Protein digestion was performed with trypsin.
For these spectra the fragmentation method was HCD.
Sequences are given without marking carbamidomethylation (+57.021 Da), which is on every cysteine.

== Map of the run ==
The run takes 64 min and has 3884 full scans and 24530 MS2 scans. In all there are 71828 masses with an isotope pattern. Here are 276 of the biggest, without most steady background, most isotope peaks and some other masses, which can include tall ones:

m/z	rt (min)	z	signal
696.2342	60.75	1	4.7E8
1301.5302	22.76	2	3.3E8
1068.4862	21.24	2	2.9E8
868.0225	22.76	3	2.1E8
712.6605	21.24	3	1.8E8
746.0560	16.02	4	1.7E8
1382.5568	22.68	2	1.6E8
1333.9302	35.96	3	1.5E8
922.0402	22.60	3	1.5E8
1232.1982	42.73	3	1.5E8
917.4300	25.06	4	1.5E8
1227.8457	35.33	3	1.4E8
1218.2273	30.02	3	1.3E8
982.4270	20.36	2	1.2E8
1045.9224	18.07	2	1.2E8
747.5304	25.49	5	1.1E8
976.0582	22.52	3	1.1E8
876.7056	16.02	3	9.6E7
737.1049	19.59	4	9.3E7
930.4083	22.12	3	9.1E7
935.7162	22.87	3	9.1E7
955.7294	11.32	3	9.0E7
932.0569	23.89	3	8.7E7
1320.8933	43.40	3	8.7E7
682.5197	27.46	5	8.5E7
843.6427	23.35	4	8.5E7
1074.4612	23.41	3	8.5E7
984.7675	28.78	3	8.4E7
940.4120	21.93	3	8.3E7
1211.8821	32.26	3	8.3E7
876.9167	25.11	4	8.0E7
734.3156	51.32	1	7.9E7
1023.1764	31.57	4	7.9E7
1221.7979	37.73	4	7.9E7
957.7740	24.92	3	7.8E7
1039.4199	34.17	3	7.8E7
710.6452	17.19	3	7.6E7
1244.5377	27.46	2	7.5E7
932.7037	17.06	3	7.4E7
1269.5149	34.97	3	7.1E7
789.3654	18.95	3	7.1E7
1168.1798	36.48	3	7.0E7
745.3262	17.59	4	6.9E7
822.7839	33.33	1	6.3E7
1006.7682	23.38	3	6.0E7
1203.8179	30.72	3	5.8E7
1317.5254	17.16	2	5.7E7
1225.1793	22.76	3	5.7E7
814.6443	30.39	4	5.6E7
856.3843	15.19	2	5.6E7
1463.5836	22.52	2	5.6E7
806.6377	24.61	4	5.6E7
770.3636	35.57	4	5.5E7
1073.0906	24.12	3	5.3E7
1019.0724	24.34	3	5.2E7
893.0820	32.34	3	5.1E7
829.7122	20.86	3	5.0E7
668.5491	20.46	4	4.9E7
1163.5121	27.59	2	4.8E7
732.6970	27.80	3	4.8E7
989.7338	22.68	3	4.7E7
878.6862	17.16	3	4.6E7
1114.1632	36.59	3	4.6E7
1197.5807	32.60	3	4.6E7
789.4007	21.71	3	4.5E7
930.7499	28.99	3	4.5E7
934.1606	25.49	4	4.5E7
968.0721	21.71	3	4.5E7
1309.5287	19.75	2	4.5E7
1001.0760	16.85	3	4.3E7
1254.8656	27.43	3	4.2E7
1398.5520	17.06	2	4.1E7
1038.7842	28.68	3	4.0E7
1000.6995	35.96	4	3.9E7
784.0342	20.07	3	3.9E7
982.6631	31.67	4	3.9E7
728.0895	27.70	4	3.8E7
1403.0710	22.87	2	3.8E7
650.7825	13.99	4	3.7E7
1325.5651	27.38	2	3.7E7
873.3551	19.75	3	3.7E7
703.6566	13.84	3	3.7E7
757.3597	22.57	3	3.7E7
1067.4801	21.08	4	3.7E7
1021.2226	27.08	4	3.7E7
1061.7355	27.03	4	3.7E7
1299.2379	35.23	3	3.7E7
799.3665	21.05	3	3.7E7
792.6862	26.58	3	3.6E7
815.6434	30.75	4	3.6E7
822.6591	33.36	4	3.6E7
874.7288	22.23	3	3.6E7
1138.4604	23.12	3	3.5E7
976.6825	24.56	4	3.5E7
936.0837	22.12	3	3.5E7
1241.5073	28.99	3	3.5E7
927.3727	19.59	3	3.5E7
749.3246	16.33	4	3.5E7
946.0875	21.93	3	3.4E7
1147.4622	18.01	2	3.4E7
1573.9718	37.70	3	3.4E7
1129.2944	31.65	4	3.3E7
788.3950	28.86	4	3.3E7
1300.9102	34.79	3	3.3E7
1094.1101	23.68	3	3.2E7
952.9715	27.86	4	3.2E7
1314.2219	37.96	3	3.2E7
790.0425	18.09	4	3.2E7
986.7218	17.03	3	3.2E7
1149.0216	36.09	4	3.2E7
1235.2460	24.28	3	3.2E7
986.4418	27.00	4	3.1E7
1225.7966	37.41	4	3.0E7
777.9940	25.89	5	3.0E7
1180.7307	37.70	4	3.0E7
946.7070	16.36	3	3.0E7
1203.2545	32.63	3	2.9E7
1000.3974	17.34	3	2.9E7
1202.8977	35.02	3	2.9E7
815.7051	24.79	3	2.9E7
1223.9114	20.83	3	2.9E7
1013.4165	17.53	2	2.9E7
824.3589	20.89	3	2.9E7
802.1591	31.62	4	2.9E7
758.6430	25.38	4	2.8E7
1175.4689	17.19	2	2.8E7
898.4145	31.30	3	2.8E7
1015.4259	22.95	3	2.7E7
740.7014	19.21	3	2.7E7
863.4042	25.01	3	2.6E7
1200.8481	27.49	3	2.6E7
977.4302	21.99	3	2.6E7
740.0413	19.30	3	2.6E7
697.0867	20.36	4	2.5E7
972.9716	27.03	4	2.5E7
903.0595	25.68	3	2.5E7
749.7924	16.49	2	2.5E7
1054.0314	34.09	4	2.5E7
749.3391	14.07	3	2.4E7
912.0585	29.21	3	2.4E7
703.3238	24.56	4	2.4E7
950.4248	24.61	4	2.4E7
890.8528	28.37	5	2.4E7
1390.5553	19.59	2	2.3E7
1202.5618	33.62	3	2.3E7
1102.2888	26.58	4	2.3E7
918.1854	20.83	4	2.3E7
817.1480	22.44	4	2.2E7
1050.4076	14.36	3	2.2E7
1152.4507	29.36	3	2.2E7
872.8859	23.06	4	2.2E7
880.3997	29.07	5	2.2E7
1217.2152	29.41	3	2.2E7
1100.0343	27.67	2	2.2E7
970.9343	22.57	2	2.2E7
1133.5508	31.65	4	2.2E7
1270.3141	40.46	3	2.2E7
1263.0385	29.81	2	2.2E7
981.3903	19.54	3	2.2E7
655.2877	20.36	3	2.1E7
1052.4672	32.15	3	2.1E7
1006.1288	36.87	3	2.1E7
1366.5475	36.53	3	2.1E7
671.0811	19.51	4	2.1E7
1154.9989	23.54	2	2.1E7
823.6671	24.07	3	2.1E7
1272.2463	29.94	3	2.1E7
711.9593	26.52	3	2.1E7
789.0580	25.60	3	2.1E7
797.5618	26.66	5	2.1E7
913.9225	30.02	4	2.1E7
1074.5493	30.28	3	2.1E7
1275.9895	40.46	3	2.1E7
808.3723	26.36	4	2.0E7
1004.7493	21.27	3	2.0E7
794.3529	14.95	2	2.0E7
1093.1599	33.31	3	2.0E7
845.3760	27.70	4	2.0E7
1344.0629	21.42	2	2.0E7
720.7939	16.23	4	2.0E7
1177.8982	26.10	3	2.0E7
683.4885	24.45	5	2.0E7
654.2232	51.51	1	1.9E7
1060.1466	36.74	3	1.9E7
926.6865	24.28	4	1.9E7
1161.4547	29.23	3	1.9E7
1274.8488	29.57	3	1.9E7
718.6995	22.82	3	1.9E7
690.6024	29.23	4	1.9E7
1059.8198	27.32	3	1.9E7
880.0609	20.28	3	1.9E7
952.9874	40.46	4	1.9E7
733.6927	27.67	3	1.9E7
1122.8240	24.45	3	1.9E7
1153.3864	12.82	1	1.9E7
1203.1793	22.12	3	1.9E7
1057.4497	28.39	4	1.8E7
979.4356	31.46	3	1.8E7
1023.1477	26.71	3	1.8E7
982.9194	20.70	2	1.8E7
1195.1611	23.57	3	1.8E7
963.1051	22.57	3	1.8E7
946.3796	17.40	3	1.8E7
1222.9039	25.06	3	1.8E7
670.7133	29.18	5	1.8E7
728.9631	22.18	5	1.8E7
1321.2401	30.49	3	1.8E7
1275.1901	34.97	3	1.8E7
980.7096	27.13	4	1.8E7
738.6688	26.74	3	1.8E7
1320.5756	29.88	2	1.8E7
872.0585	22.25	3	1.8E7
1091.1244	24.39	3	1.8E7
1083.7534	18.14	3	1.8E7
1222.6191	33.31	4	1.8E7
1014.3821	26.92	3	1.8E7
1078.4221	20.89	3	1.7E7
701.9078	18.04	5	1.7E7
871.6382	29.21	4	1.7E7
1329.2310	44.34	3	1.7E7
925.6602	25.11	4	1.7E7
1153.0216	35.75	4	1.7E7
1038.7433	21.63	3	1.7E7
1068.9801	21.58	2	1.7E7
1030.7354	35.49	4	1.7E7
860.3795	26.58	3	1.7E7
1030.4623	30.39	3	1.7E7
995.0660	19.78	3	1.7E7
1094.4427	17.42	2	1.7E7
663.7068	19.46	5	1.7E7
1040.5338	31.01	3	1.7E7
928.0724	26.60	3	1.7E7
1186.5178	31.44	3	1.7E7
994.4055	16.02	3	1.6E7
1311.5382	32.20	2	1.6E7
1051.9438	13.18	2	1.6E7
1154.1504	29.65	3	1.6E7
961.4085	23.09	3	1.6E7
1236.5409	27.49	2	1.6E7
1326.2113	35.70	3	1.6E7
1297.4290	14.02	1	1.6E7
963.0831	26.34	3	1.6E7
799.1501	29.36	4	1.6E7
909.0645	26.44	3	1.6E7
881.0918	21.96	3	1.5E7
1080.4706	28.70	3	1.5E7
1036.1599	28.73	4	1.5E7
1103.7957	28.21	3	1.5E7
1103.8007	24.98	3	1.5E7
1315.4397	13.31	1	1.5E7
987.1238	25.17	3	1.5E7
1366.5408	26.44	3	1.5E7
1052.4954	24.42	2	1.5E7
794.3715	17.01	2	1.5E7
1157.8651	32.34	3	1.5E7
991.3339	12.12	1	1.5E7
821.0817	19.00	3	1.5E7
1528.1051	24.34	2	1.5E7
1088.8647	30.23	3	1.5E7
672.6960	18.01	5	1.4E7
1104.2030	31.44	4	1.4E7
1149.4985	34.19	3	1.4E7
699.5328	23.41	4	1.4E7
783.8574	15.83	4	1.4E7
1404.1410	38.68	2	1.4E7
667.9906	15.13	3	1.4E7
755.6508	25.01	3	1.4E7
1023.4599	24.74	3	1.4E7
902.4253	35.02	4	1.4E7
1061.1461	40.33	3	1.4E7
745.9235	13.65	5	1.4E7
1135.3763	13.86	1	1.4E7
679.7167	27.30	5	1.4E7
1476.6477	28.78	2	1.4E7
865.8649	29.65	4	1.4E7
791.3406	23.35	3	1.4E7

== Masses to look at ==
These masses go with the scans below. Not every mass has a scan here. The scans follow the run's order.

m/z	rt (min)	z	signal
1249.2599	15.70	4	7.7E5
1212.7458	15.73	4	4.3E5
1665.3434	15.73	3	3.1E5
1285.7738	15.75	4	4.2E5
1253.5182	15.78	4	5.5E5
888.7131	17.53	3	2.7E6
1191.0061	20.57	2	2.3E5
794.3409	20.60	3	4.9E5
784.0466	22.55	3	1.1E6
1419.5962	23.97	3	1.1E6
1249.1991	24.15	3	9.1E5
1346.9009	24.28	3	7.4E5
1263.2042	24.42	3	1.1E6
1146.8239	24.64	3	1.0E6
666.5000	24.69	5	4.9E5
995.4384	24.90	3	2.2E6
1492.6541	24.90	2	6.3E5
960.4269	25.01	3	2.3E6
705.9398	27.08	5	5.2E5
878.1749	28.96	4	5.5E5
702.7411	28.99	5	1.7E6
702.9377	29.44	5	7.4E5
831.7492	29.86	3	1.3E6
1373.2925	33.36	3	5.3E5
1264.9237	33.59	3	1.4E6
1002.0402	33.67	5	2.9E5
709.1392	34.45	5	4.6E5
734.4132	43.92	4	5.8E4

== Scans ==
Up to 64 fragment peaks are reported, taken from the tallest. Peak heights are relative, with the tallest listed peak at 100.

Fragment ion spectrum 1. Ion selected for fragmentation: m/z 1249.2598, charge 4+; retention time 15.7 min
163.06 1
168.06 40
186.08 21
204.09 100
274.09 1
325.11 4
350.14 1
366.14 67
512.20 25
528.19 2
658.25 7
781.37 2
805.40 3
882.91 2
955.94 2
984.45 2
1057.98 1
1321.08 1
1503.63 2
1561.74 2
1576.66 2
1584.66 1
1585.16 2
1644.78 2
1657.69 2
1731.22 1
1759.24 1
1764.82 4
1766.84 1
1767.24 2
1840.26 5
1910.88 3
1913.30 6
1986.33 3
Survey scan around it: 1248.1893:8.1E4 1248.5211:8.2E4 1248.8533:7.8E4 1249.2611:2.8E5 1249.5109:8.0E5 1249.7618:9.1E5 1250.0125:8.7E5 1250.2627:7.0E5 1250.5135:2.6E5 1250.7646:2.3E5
Best match: no reliable match

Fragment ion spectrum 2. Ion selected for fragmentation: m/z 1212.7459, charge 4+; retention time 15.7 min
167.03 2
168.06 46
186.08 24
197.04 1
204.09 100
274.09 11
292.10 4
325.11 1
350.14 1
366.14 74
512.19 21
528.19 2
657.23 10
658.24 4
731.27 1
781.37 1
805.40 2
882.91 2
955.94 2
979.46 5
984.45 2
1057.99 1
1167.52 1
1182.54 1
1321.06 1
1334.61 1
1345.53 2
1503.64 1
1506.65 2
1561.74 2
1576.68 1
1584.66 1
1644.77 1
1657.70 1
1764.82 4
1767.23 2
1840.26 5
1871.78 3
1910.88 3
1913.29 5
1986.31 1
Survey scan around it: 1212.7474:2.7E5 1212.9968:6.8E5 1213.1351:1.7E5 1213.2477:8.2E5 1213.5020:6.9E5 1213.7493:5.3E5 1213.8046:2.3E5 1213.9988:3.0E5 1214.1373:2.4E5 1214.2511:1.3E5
Best match: unidentified

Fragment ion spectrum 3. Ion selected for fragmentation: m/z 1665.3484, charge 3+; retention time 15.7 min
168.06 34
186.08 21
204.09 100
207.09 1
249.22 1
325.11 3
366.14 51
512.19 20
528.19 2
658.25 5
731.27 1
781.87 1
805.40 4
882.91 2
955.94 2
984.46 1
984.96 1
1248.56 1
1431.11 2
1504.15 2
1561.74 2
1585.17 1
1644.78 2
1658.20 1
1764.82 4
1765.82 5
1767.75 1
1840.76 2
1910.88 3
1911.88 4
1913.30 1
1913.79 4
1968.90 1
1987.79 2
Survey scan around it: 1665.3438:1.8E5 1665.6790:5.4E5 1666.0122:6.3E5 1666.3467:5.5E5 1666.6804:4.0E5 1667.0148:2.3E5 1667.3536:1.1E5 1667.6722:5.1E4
Best match: no confident match

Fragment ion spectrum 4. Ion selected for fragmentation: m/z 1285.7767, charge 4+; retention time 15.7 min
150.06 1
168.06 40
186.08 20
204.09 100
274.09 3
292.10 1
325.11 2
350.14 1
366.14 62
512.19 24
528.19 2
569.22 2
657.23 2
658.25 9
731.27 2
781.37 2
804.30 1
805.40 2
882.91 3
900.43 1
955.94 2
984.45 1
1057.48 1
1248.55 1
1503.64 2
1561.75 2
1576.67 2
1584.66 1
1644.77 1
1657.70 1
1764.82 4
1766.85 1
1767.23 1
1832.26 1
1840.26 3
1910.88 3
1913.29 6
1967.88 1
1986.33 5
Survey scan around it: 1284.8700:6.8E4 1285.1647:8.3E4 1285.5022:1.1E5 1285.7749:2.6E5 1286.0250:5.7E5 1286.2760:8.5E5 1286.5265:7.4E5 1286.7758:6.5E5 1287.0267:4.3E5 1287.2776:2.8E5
Best match: none found

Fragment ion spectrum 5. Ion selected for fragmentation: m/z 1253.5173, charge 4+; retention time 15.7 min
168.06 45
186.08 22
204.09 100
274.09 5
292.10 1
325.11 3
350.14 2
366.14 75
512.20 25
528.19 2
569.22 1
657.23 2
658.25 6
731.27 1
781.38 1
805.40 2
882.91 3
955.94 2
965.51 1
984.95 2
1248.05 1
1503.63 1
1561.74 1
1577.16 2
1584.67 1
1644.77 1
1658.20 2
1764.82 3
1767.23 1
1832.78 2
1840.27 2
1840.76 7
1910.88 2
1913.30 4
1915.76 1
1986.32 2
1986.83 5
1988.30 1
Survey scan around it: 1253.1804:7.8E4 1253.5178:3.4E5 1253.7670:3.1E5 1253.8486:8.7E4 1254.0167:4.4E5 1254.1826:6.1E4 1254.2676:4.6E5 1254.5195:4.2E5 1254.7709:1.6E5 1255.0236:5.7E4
Best match: no confident match

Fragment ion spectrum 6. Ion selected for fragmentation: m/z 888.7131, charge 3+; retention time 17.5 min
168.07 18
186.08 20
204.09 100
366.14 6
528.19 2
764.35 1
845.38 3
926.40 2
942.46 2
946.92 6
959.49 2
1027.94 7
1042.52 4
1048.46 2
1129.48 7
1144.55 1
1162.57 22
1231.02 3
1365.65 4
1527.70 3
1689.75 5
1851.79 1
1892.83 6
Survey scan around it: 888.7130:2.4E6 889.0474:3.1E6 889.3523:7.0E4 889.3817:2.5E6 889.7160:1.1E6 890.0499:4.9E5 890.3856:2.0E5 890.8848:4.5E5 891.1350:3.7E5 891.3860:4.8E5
Best match: unidentified

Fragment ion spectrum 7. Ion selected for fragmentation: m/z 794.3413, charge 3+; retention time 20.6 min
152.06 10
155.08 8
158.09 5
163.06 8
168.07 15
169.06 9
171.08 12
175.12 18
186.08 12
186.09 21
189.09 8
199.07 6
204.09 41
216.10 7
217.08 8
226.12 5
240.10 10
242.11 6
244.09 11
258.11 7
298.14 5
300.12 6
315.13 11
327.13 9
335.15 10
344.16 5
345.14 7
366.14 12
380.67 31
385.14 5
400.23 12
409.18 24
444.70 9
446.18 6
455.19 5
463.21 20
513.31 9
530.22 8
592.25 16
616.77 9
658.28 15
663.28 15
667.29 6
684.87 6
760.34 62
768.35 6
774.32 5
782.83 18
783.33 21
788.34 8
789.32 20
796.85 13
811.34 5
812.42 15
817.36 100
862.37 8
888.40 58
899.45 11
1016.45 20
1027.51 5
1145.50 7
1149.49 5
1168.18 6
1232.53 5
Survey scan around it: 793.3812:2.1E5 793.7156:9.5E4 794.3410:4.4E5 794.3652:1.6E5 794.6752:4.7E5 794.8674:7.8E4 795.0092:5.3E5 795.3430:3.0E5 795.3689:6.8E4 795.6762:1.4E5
Best match: GQESQQMSTATSEQAGPAEQCR
Est. probability: 0.99
Close rivals: none
Identified fragments:
152.06 10 ?
155.08 8 int GP
158.09 5 a2
163.06 8 ?
168.07 15 ?
169.06 9 b2-NH3
171.08 12 int ST-H2O
175.12 18 y1
186.08 12 ?
186.09 21 b2
189.09 8 int ST
199.07 6 int ES-H2O
204.09 41 ?
216.10 7 int SQ
217.08 8 int ES
226.12 5 int AGP
240.10 10 int QE-H2O
242.11 6 ?
244.09 11 ?
258.11 7 int QE
298.14 5 int PAE
300.12 6 ?
315.13 11 b3
327.13 9 int QES-H2O
335.15 10 y2
344.16 5 int SQQ
345.14 7 int QES
366.14 12 ?
380.67 31 y6(2+)
385.14 5 b4-NH3
400.23 12 ?
409.18 24 y7(2+)
444.70 9 y8(2+)
446.18 6 y3-NH3
455.19 5 ?
463.21 20 y3
513.31 9 ?
530.22 8 b5
592.25 16 y4
616.77 9 y11(2+)
658.28 15 b6
663.28 15 y5
667.29 6 y12(2+)
684.87 6 ?
760.34 62 y6
768.35 6 ?
774.32 5 ?
782.83 18 ?
783.33 21 ?
788.34 8 prec-H2O(3+)
789.32 20 b7
796.85 13 y15(2+)
811.34 5 ?
812.42 15 ?
817.36 100 y7
862.37 8 y16(2+)
888.40 58 y8
899.45 11 ?
1016.45 20 y9
1027.51 5 ?
1145.50 7 y10
1149.49 5 b11
1168.18 6 ?
1232.53 5 y11

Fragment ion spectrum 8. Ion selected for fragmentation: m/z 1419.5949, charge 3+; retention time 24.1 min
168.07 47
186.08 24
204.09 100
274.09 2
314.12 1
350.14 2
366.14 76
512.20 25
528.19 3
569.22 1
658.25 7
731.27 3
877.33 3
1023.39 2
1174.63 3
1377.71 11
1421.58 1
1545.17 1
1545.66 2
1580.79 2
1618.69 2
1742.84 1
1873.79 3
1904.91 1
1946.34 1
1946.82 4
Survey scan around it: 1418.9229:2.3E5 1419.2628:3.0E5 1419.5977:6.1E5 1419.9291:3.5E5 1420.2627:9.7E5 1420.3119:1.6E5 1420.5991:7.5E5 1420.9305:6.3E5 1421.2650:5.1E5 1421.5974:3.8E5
Best match: unknown

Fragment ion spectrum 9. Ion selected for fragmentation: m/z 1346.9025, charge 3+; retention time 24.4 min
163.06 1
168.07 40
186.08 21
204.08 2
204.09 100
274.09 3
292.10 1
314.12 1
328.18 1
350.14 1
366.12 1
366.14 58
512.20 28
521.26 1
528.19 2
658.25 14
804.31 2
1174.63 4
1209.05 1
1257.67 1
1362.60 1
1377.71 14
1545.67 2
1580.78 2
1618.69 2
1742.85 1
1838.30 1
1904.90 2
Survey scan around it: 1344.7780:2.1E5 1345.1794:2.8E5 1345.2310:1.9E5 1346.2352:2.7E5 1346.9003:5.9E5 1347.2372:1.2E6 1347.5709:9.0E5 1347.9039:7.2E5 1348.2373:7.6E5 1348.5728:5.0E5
Best match: IVDVNLTSEGK with an N-glycan of about 2864 Da, composition not settled
Est. probability: 0.90
Close rivals: none
Identified fragments:
163.06 1 ?
168.07 40 ox HexNAc-2H2O
186.08 21 ox HexNAc-H2O
204.08 2 ?
204.09 100 ox HexNAc
274.09 3 ?
292.10 1 ?
314.12 1 ?
328.18 1 b3
350.14 1 ?
366.12 1 ?
366.14 58 ox HexHexNAc
512.20 28 ox HexHexNAcFuc
521.26 1 y5
528.19 2 ox Hex2HexNAc
658.25 14 ?
804.31 2 ?
1174.63 4 Y0
1209.05 1 ?
1257.67 1 ?
1362.60 1 ?
1377.71 14 Y1
1545.67 2 ?
1580.78 2 Y2
1618.69 2 ?
1742.85 1 Y3
1838.30 1 ?
1904.90 2 Y4

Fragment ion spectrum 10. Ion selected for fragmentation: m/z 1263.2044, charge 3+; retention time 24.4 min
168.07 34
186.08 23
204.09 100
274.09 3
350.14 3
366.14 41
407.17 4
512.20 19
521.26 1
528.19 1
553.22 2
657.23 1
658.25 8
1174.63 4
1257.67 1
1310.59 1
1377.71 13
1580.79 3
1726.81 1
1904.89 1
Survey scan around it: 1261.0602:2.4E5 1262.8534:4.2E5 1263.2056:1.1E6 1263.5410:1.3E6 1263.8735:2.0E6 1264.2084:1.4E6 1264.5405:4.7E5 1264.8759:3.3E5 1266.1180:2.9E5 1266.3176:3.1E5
Best match: no confident match

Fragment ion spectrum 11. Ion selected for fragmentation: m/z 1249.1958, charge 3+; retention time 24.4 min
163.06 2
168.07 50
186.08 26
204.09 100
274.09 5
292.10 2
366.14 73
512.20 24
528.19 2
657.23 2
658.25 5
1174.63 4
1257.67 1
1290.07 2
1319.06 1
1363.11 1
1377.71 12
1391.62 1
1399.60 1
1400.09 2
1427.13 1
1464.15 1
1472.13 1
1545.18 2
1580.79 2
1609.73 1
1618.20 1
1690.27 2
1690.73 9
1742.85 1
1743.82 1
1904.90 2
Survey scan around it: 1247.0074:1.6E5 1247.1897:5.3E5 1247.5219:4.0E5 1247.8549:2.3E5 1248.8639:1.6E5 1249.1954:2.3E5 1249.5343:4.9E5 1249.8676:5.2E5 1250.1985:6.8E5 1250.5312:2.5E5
Best match: none found

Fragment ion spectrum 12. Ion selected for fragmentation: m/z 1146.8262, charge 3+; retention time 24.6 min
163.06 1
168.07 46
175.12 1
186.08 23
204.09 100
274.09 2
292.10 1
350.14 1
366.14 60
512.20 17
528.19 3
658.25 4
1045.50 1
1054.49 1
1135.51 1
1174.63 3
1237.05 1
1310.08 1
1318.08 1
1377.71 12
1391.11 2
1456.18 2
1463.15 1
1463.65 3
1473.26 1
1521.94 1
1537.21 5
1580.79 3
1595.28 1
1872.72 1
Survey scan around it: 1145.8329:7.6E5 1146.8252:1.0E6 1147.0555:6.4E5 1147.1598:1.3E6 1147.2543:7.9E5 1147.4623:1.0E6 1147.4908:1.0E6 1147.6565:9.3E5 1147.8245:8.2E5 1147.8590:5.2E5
Best match: unknown

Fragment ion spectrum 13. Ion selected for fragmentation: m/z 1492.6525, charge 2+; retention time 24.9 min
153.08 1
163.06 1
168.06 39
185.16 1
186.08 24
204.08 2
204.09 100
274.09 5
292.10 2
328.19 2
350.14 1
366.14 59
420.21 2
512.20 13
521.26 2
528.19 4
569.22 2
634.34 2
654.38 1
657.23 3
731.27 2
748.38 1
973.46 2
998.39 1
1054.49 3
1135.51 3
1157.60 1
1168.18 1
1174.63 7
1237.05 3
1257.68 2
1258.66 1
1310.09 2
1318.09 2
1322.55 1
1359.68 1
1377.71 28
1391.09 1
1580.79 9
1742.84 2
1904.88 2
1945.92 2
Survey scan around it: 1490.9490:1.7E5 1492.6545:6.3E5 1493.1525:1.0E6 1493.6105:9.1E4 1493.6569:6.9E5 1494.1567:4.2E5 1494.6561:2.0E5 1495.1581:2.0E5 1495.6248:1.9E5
Best match: IVDVNLTSEGK carrying about 1810 Da of N-glycan of unsettled composition
Est. probability: 0.90
Close rivals: none
Identified fragments:
153.08 1 ?
163.06 1 ?
168.06 39 ox HexNAc-2H2O
185.16 1 a2
186.08 24 ox HexNAc-H2O
204.08 2 ?
204.09 100 ox HexNAc
274.09 5 ?
292.10 2 ?
328.19 2 b3
350.14 1 ?
366.14 59 ox HexHexNAc
420.21 2 y4
512.20 13 ox HexHexNAcFuc
521.26 2 y5
528.19 4 ox Hex2HexNAc
569.22 2 ?
634.34 2 y6
654.38 1 b6
657.23 3 ?
731.27 2 ?
748.38 1 y7
973.46 2 ?
998.39 1 ?
1054.49 3 ?
1135.51 3 ?
1157.60 1 ?
1168.18 1 ?
1174.63 7 Y0
1237.05 3 ?
1257.68 2 ?
1258.66 1 ?
1310.09 2 ?
1318.09 2 ?
1322.55 1 ?
1359.68 1 ?
1377.71 28 Y1
1391.09 1 ?
1580.79 9 Y2
1742.84 2 Y3
1904.88 2 Y4
1945.92 2 ?

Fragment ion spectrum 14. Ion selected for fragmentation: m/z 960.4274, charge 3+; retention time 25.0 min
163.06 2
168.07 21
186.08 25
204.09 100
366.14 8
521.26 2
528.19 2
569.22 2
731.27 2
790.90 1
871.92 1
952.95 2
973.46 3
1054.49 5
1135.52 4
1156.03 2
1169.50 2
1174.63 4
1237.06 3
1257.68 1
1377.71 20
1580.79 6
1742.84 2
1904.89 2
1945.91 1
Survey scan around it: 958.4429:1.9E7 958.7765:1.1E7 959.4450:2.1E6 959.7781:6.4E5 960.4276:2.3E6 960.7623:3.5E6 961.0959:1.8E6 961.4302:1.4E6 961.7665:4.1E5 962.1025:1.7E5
Best match: none found

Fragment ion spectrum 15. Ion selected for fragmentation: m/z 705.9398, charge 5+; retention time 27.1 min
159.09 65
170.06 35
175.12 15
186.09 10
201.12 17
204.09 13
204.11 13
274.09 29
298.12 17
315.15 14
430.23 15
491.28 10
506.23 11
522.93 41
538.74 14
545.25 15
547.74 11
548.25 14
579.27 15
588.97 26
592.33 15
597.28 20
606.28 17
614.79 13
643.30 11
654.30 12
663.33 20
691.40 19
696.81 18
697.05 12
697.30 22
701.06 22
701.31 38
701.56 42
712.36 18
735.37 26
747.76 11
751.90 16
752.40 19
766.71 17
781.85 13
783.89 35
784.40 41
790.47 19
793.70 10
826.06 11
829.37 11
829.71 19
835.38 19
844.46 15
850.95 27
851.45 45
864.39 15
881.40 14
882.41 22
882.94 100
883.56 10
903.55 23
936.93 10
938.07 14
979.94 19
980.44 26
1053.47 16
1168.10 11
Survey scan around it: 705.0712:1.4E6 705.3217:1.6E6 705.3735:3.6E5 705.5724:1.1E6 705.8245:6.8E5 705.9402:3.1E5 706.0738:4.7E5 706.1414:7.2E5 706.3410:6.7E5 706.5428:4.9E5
Best match: LSSAHNGGSAFGAAGYGGAQPTPPM(+15.99)PTRPVSFHER
Est. probability: 0.90
Close rivals: none
Identified fragments:
159.09 65 ?
170.06 35 ?
175.12 15 y1
186.09 10 int GGA
201.12 17 b2
204.09 13 ?
204.11 13 ?
274.09 29 ?
298.12 17 ?
315.15 14 ?
430.23 15 ?
491.28 10 ?
506.23 11 b11-H2O(2+)
522.93 41 y13(3+)
538.74 14 ?
545.25 15 ?
547.74 11 ?
548.25 14 ?
579.27 15 b13(2+)
588.97 26 y15(3+)
592.33 15 ?
597.28 20 ?
606.28 17 ?
614.79 13 b14(2+)
643.30 11 b15(2+)
654.30 12 ?
663.33 20 ?
691.40 19 ?
696.81 18 ?
697.05 12 ?
697.30 22 ?
701.06 22 ?
701.31 38 ?
701.56 42 ?
712.36 18 ?
735.37 26 y12(2+)
747.76 11 ?
751.90 16 y13-CH4SO(2+)
752.40 19 y13-CH4SO(2+) M+1
766.71 17 y21(3+)
781.85 13 b18(2+)
783.89 35 y13(2+)
784.40 41 y13(2+) M+1
790.47 19 ?
793.70 10 ?
826.06 11 ?
829.37 11 ?
829.71 19 ?
835.38 19 ?
844.46 15 ?
850.95 27 y15-CH4SO(2+)
851.45 45 y15-CH4SO(2+) M+1
864.39 15 b10-H2O
881.40 14 b20(2+)
882.41 22 b10
882.94 100 y15(2+)
883.56 10 ?
903.55 23 ?
936.93 10 ?
938.07 14 ?
979.94 19 ?
980.44 26 ?
1053.47 16 ?
1168.10 11 ?

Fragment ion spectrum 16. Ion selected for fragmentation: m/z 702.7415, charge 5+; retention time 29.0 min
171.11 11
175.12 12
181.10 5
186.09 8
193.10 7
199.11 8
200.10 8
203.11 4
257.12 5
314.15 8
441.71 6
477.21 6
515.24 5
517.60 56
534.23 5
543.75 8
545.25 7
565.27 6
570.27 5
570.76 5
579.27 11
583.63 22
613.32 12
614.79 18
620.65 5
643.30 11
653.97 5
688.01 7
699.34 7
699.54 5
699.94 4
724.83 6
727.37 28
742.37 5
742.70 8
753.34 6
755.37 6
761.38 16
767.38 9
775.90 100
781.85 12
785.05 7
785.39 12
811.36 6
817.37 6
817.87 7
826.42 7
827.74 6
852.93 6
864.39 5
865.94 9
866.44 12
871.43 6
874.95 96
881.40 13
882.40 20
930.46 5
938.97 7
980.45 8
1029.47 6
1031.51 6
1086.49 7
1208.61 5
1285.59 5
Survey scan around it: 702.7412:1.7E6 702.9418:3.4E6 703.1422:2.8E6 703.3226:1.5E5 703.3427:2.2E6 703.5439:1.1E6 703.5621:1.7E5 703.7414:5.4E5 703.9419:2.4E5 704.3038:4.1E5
Against scan 15, the neutral mass is about 15.99 Da lighter. The peaks in common include scan 15's b10, b13(2+), b14(2+), b15(2+), b18(2+), b20(2+) and y1. Moved by the same mass, divided by the ion's charge: scan 15's y12(2+) to 727.37, y13(2+) to 775.90, y13(3+) to 517.60, y15(2+) to 874.95, y15(3+) to 583.63.
Best match: LSSAHNGGSAFGAAGYGGAQPTPPMPTRPVSFHER
Est. probability: 0.99
Close rivals: none
Identified fragments:
171.11 11 int PT-CO
175.12 12 y1
181.10 5 int PT-H2O
186.09 8 int GGA
193.10 7 ?
199.11 8 int PT
200.10 8 int AQ
203.11 4 ?
257.12 5 int GAQ
314.15 8 int GGAQ
441.71 6 b10(2+)
477.21 6 ?
515.24 5 b11(2+)
517.60 56 y13(3+)
534.23 5 ?
543.75 8 b12(2+)
545.25 7 ?
565.27 6 ?
570.27 5 b13-H2O(2+)
570.76 5 b13-NH3(2+)
579.27 11 b13(2+)
583.63 22 y15(3+)
613.32 12 y10(2+)
614.79 18 b14(2+)
620.65 5 ?
643.30 11 b15(2+)
653.97 5 ?
688.01 7 y19(3+)
699.34 7 prec-NH3(5+)
699.54 5 prec-NH3(5+) M+1
699.94 4 ?
724.83 6 b16(2+)
727.37 28 y12(2+)
742.37 5 y20(3+)
742.70 8 y20(3+) M+1
753.34 6 b17(2+)
755.37 6 ?
761.38 16 y21(3+)
767.38 9 y13-NH3(2+)
775.90 100 y13(2+)
781.85 12 b18(2+)
785.05 7 y22(3+)
785.39 12 y22(3+) M+1
811.36 6 b9
817.37 6 b19(2+)
817.87 7 b19(2+) M+1
826.42 7 y14(2+)
827.74 6 y24(3+)
852.93 6 ?
864.39 5 b10-H2O
865.94 9 y15-H2O(2+)
866.44 12 y15-NH3(2+)
871.43 6 y7
874.95 96 y15(2+)
881.40 13 b20(2+)
882.40 20 b10
930.46 5 y16-NH3(2+)
938.97 7 y16(2+)
980.45 8 b22(2+)
1029.47 6 b11
1031.51 6 y19(2+)
1086.49 7 b12
1208.61 5 y10-NH3
1285.59 5 b15

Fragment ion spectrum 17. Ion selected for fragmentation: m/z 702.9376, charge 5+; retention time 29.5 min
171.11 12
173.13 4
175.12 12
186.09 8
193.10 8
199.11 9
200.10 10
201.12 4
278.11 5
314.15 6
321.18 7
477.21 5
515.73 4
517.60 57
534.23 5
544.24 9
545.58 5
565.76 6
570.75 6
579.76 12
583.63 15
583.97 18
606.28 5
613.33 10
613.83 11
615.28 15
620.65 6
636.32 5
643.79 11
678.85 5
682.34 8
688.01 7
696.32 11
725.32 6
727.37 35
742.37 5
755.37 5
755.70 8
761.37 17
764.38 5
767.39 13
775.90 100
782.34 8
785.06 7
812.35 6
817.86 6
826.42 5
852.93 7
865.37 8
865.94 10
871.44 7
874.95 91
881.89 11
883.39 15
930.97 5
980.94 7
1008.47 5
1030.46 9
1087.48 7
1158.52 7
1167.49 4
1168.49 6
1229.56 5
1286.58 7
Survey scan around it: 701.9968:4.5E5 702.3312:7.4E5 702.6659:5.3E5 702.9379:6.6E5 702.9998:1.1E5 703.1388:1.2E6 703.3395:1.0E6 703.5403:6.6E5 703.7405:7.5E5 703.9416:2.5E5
Compared with scan 16, this peptide measures about 0.98 Da heavier. The peaks in common include scan 16's y13(3+), y14(2+), y15(2+), y15(3+), y19(3+), y20(3+), y21(3+) and y22(3+). Shifted by that mass, divided by the ion's charge: scan 16's b9 to 812.35, b10 to 883.39, b11 to 1030.46, b11(2+) to 515.73, b12 to 1087.48.
Best match: LSSAHN(+0.98)GGSAFGAAGYGGAQPTPPMPTRPVSFHER
Est. probability: 0.90
Close rivals: none
Identified fragments:
171.11 12 int PT-CO
173.13 4 a2
175.12 12 y1
186.09 8 int GGA
193.10 8 ?
199.11 9 int PT
200.10 10 int AQ
201.12 4 b2
278.11 5 int GYG
314.15 6 int GGAQ
321.18 7 ?
477.21 5 ?
515.73 4 b11(2+)
517.60 57 y13(3+)
534.23 5 ?
544.24 9 b12(2+)
545.58 5 ?
565.76 6 ?
570.75 6 b13-H2O(2+)
579.76 12 b13(2+)
583.63 15 y15(3+)
583.97 18 y15(3+) M+1
606.28 5 b14-H2O(2+)
613.33 10 y10(2+)
613.83 11 y10(2+) M+1
615.28 15 b14(2+)
620.65 6 ?
636.32 5 ?
643.79 11 b15(2+)
678.85 5 y11(2+)
682.34 8 ?
688.01 7 y19(3+)
696.32 11 ?
725.32 6 b8
727.37 35 y12(2+)
742.37 5 y20(3+)
755.37 5 ?
755.70 8 ?
761.37 17 y21(3+)
764.38 5 ?
767.39 13 y13-NH3(2+)
775.90 100 y13(2+)
782.34 8 b18(2+)
785.06 7 y22(3+)
812.35 6 b9
817.86 6 b19(2+)
826.42 5 y14(2+)
852.93 7 ?
865.37 8 b10-H2O
865.94 10 y15-H2O(2+)
871.44 7 y7
874.95 91 y15(2+)
881.89 11 b20(2+)
883.39 15 b10
930.97 5 ?
980.94 7 b22(2+)
1008.47 5 ?
1030.46 9 b11
1087.48 7 b12
1158.52 7 b13
1167.49 4 ?
1168.49 6 ?
1229.56 5 b14
1286.58 7 b15

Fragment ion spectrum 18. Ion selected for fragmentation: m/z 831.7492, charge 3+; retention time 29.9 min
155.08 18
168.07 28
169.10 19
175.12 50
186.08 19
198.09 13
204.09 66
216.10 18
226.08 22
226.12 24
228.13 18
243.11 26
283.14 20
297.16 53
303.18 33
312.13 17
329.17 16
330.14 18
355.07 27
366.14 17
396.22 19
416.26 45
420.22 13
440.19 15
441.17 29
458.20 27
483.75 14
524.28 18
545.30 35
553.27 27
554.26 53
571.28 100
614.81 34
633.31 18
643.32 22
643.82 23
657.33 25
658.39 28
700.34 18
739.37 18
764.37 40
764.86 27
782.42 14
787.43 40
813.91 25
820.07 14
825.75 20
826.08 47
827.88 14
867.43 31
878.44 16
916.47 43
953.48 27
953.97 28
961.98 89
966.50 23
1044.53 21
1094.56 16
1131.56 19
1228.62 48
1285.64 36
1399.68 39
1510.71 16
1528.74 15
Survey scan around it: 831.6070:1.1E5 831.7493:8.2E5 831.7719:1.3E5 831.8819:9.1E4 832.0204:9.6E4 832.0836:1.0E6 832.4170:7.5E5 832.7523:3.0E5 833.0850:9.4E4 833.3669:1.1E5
Best match: QNSQLPAQVQNGPSQEELEIQR
Est. probability: 0.99
Close rivals: none
Identified fragments:
155.08 18 int GP
168.07 28 ?
169.10 19 int PA
175.12 50 y1
186.08 19 ?
198.09 13 int SQ-H2O
204.09 66 ?
216.10 18 int SQ
226.08 22 b2-NH3
226.12 24 ?
228.13 18 int QV
243.11 26 b2
283.14 20 ?
297.16 53 int PAQ
303.18 33 y2
312.13 17 b3-H2O
329.17 16 ?
330.14 18 b3
355.07 27 ?
366.14 17 ?
396.22 19 int PAQV
416.26 45 y3
420.22 13 ?
440.19 15 b4-H2O
441.17 29 b4-NH3
458.20 27 b4
483.75 14 ?
524.28 18 int PAQVQ
545.30 35 y4
553.27 27 b5-H2O
554.26 53 b5-NH3
571.28 100 b5
614.81 34 y10(2+)
633.31 18 ?
643.32 22 y11(2+)
643.82 23 y11(2+) M+1
657.33 25 ?
658.39 28 y5
700.34 18 y12(2+)
739.37 18 b7
764.37 40 y13(2+)
764.86 27 ?
782.42 14 ?
787.43 40 y6
813.91 25 y14(2+)
820.07 14 ?
825.75 20 prec-H2O(3+)
826.08 47 prec-NH3(3+)
827.88 14 ?
867.43 31 b8
878.44 16 ?
916.47 43 y7
953.48 27 y17-NH3(2+)
953.97 28 ?
961.98 89 y17(2+)
966.50 23 b9
1044.53 21 y8
1094.56 16 b10
1131.56 19 y9
1228.62 48 y10
1285.64 36 y11
1399.68 39 y12
1510.71 16 y13-NH3
1528.74 15 ?

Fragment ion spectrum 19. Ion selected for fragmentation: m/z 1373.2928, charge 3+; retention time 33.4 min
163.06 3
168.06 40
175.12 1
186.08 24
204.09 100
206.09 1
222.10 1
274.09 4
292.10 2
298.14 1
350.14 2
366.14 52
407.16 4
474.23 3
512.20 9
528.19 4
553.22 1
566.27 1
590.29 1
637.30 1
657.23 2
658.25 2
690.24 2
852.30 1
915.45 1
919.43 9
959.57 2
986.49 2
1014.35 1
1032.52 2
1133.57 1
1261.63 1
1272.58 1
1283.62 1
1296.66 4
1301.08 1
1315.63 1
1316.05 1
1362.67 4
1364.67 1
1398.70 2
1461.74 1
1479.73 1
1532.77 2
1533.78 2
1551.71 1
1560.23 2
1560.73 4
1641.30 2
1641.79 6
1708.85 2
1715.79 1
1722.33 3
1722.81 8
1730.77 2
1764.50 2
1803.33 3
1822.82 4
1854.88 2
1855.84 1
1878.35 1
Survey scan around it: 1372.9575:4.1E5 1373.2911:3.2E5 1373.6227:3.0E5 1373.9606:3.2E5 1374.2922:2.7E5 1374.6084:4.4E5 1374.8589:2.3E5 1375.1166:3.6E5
Best match: VNLTTNTIAVTQTLPNAAYNNR, glycosylated (about 1728 Da of glycan, composition uncertain), taking the precursor as the M+1 isotope peak
Est. probability: 0.90
Close rivals: none
Identified fragments:
163.06 3 ?
168.06 40 ox HexNAc-2H2O
175.12 1 y1
186.08 24 ox HexNAc-H2O
204.09 100 ox HexNAc
206.09 1 ?
222.10 1 ?
274.09 4 ?
292.10 2 ?
298.14 1 ?
350.14 2 ?
366.14 52 ox HexHexNAc
407.16 4 ?
474.23 3 ?
512.20 9 ox HexHexNAcFuc
528.19 4 ox Hex2HexNAc
553.22 1 ?
566.27 1 y4
590.29 1 ?
637.30 1 y5
657.23 2 ?
658.25 2 ?
690.24 2 ?
852.30 1 ?
915.45 1 ?
919.43 9 y8
959.57 2 ?
986.49 2 Y3(3+)
1014.35 1 ?
1032.52 2 y9
1133.57 1 y10
1261.63 1 y11
1272.58 1 ?
1283.62 1 ?
1296.66 4 Y1(2+)
1301.08 1 ?
1315.63 1 ?
1316.05 1 ?
1362.67 4 y12
1364.67 1 ?
1398.70 2 ?
1461.74 1 y13
1479.73 1 ?
1532.77 2 y14
1533.78 2 y14 M+1
1551.71 1 ?
1560.23 2 ?
1560.73 4 ?
1641.30 2 ?
1641.79 6 ?
1708.85 2 ?
1715.79 1 ?
1722.33 3 ?
1722.81 8 ?
1730.77 2 ?
1764.50 2 ?
1803.33 3 ?
1822.82 4 ?
1854.88 2 ?
1855.84 1 ?
1878.35 1 ?

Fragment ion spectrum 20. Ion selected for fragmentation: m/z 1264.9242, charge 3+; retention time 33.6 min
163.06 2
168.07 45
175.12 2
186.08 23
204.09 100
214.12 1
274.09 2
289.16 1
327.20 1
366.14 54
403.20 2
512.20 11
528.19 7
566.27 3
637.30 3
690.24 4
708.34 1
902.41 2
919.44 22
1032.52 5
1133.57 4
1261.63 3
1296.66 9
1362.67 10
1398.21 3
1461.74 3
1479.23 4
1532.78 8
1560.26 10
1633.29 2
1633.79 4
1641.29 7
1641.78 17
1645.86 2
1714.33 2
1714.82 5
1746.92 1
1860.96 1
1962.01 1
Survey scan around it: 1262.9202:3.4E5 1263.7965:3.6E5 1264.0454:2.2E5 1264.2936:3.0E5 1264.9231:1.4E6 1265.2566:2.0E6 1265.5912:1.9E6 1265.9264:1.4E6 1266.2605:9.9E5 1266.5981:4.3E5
Best match: VN(+1403.51)LTTNTIAVTQTLPNAAYNNR
Est. probability: 0.90
Close rivals: none
Identified fragments:
163.06 2 ?
168.07 45 ox HexNAc-2H2O
175.12 2 y1
186.08 23 ox HexNAc-H2O
204.09 100 ox HexNAc
214.12 1 b2
274.09 2 ?
289.16 1 y2
327.20 1 b3
366.14 54 ox HexHexNAc
403.20 2 y3
512.20 11 ox HexHexNAcFuc
528.19 7 ox Hex2HexNAc
566.27 3 y4
637.30 3 y5
690.24 4 ?
708.34 1 y6
902.41 2 y8-NH3
919.44 22 y8
1032.52 5 y9
1133.57 4 y10
1261.63 3 y11
1296.66 9 Y1(2+)
1362.67 10 y12
1398.21 3 Y2(2+)
1461.74 3 y13
1479.23 4 Y3(2+)
1532.78 8 y14
1560.26 10 Y4(2+)
1633.29 2 ?
1633.79 4 ?
1641.29 7 Y5(2+)
1641.78 17 Y5(2+) M+1
1645.86 2 y15
1714.33 2 ?
1714.82 5 ?
1746.92 1 y16
1860.96 1 y17
1962.01 1 y18

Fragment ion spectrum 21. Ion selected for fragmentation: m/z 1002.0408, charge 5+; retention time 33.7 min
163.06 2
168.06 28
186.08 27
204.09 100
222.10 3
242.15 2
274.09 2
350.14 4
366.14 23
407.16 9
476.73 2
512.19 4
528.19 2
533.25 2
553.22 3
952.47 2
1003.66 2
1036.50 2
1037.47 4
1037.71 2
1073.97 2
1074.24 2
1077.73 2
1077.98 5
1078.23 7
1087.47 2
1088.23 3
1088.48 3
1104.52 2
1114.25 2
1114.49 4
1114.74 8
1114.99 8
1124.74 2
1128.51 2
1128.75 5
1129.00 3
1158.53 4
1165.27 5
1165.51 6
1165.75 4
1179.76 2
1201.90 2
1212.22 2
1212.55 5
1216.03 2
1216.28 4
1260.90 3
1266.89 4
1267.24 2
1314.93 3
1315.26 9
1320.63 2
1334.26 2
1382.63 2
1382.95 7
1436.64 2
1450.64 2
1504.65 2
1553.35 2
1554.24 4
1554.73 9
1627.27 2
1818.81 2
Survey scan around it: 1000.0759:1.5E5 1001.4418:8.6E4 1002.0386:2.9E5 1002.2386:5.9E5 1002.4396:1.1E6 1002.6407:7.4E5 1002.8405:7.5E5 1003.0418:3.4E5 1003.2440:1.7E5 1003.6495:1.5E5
Best match: unassigned

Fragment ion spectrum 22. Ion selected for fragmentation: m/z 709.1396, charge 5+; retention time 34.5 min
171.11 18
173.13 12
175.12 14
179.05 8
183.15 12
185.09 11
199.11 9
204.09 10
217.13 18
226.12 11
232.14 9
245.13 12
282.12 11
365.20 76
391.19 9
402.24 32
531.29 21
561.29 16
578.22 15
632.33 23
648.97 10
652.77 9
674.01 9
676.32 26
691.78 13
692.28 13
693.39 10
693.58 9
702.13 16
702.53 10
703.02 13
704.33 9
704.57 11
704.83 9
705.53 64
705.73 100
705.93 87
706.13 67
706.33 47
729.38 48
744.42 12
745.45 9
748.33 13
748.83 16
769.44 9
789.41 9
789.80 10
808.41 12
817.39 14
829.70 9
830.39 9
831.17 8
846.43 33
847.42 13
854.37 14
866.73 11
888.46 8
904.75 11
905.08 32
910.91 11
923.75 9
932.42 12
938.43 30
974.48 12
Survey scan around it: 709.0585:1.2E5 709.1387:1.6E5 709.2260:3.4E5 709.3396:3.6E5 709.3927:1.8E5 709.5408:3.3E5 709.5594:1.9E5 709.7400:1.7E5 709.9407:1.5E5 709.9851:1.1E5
Best match: SGHSDSN(+0.98)GFAGHINLPDLVQQSHSPAGTPTEGLGR
Est. probability: 0.75
Close rivals: none
Identified fragments:
171.11 18 int GL
173.13 12 ?
175.12 14 y1
179.05 8 ?
183.15 12 ?
185.09 11 int SP
199.11 9 int TP
204.09 10 ?
217.13 18 ?
226.12 11 int PAG
232.14 9 y2
245.13 12 ?
282.12 11 b3
365.20 76 y7(2+)
391.19 9 ?
402.24 32 y4
531.29 21 y5
561.29 16 ?
578.22 15 b12(2+)
632.33 23 y6
648.97 10 ?
652.77 9 ?
674.01 9 ?
676.32 26 ?
691.78 13 b14(2+)
692.28 13 b14(2+) M+1
693.39 10 ?
693.58 9 ?
702.13 16 ?
702.53 10 ?
703.02 13 ?
704.33 9 ?
704.57 11 ?
704.83 9 ?
705.53 64 prec-H2O(5+)
705.73 100 prec-NH3(5+)
705.93 87 prec-NH3(5+) M+1
706.13 67 prec-NH3(5+) M+2
706.33 47 prec-NH3(5+) M+3
729.38 48 y7
744.42 12 ?
745.45 9 ?
748.33 13 b15(2+)
748.83 16 b15(2+) M+1
769.44 9 ?
789.41 9 ?
789.80 10 ?
808.41 12 ?
817.39 14 ?
829.70 9 ?
830.39 9 ?
831.17 8 ?
846.43 33 ?
847.42 13 ?
854.37 14 b17(2+)
866.73 11 ?
888.46 8 ?
904.75 11 b27(3+)
905.08 32 b27(3+) M+1
910.91 11 b18(2+)
923.75 9 ?
932.42 12 ?
938.43 30 b28(3+)
974.48 12 ?

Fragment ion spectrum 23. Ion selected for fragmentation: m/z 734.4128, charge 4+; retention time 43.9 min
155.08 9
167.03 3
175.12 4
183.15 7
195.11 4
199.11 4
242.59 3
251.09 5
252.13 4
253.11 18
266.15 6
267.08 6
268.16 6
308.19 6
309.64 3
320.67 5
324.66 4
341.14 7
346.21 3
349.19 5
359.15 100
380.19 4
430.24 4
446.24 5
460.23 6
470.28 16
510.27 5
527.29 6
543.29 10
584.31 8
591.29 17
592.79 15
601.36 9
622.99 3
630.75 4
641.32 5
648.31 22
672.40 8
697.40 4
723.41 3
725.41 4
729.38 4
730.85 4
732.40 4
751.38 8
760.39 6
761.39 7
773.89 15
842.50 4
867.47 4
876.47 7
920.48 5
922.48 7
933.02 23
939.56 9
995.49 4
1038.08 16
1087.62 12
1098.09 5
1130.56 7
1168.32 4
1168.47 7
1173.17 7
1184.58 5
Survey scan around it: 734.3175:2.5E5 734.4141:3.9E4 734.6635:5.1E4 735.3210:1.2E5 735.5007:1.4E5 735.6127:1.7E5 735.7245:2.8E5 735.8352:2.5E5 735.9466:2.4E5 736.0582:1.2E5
Best match: KIVGAMVQIITYRDYLPLVLGPTAM(+15.99)R
Est. probability: 0.90
Close rivals: none
Identified fragments:
155.08 9 ?
167.03 3 ?
175.12 4 y1
183.15 7 ?
195.11 4 ?
199.11 4 ?
242.59 3 ?
251.09 5 ?
252.13 4 ?
253.11 18 ?
266.15 6 ?
267.08 6 ?
268.16 6 int LGP
308.19 6 ?
309.64 3 ?
320.67 5 ?
324.66 4 y6(2+)
341.14 7 ?
346.21 3 ?
349.19 5 ?
359.15 100 ?
380.19 4 ?
430.24 4 y4-CH4SO
446.24 5 ?
460.23 6 ?
470.28 16 ?
510.27 5 ?
527.29 6 y10-NH3(2+)
543.29 10 ?
584.31 8 y6-CH4SO
591.29 17 y5
592.79 15 ?
601.36 9 ?
622.99 3 ?
630.75 4 ?
641.32 5 ?
648.31 22 y6
672.40 8 ?
697.40 4 y7-CH4SO
723.41 3 ?
725.41 4 b19(3+)
729.38 4 ?
730.85 4 ?
732.40 4 ?
751.38 8 ?
760.39 6 ?
761.39 7 y7
773.89 15 ?
842.50 4 ?
867.47 4 b15-H2O(2+)
876.47 7 b15(2+)
920.48 5 ?
922.48 7 ?
933.02 23 b16(2+)
939.56 9 ?
995.49 4 ?
1038.08 16 b18(2+)
1087.62 12 b19(2+)
1098.09 5 ?
1130.56 7 ?
1168.32 4 ?
1168.47 7 ?
1173.17 7 ?
1184.58 5 ?

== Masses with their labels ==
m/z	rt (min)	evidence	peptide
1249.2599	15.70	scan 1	unassigned
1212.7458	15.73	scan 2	unassigned
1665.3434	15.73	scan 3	unassigned
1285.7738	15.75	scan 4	unassigned
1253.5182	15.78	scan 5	unassigned
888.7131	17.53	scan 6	unassigned
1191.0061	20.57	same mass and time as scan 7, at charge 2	GQESQQMSTATSEQAGPAEQCR
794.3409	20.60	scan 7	GQESQQMSTATSEQAGPAEQCR
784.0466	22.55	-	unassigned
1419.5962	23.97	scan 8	unassigned
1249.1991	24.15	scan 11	unassigned
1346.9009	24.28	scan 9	IVDVNLTSEGK carrying about 2864 Da of N-glycan of unsettled composition
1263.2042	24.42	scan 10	unassigned
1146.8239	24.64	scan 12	unassigned
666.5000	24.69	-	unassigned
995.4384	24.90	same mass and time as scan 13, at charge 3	IVDVNLTSEGK with an N-glycan of about 1810 Da, composition not settled
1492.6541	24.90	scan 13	IVDVNLTSEGK carrying about 1810 Da of N-glycan of unsettled composition
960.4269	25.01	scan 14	unassigned
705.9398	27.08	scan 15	LSSAHNGGSAFGAAGYGGAQPTPPM(+15.99)PTRPVSFHER
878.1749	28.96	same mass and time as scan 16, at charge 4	LSSAHNGGSAFGAAGYGGAQPTPPMPTRPVSFHER
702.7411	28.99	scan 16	LSSAHNGGSAFGAAGYGGAQPTPPMPTRPVSFHER
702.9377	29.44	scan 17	LSSAHN(+0.98)GGSAFGAAGYGGAQPTPPMPTRPVSFHER
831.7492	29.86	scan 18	QNSQLPAQVQNGPSQEELEIQR
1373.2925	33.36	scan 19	VNLTTNTIAVTQTLPNAAYNNR with an N-glycan of about 1728 Da, composition not settled, taking the precursor as the M+1 isotope peak
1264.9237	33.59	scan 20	VN(+1403.51)LTTNTIAVTQTLPNAAYNNR
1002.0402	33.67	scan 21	unassigned
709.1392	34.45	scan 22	SGHSDSN(+0.98)GFAGHINLPDLVQQSHSPAGTPTEGLGR (uncertain)
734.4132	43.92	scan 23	KIVGAMVQIITYRDYLPLVLGPTAM(+15.99)R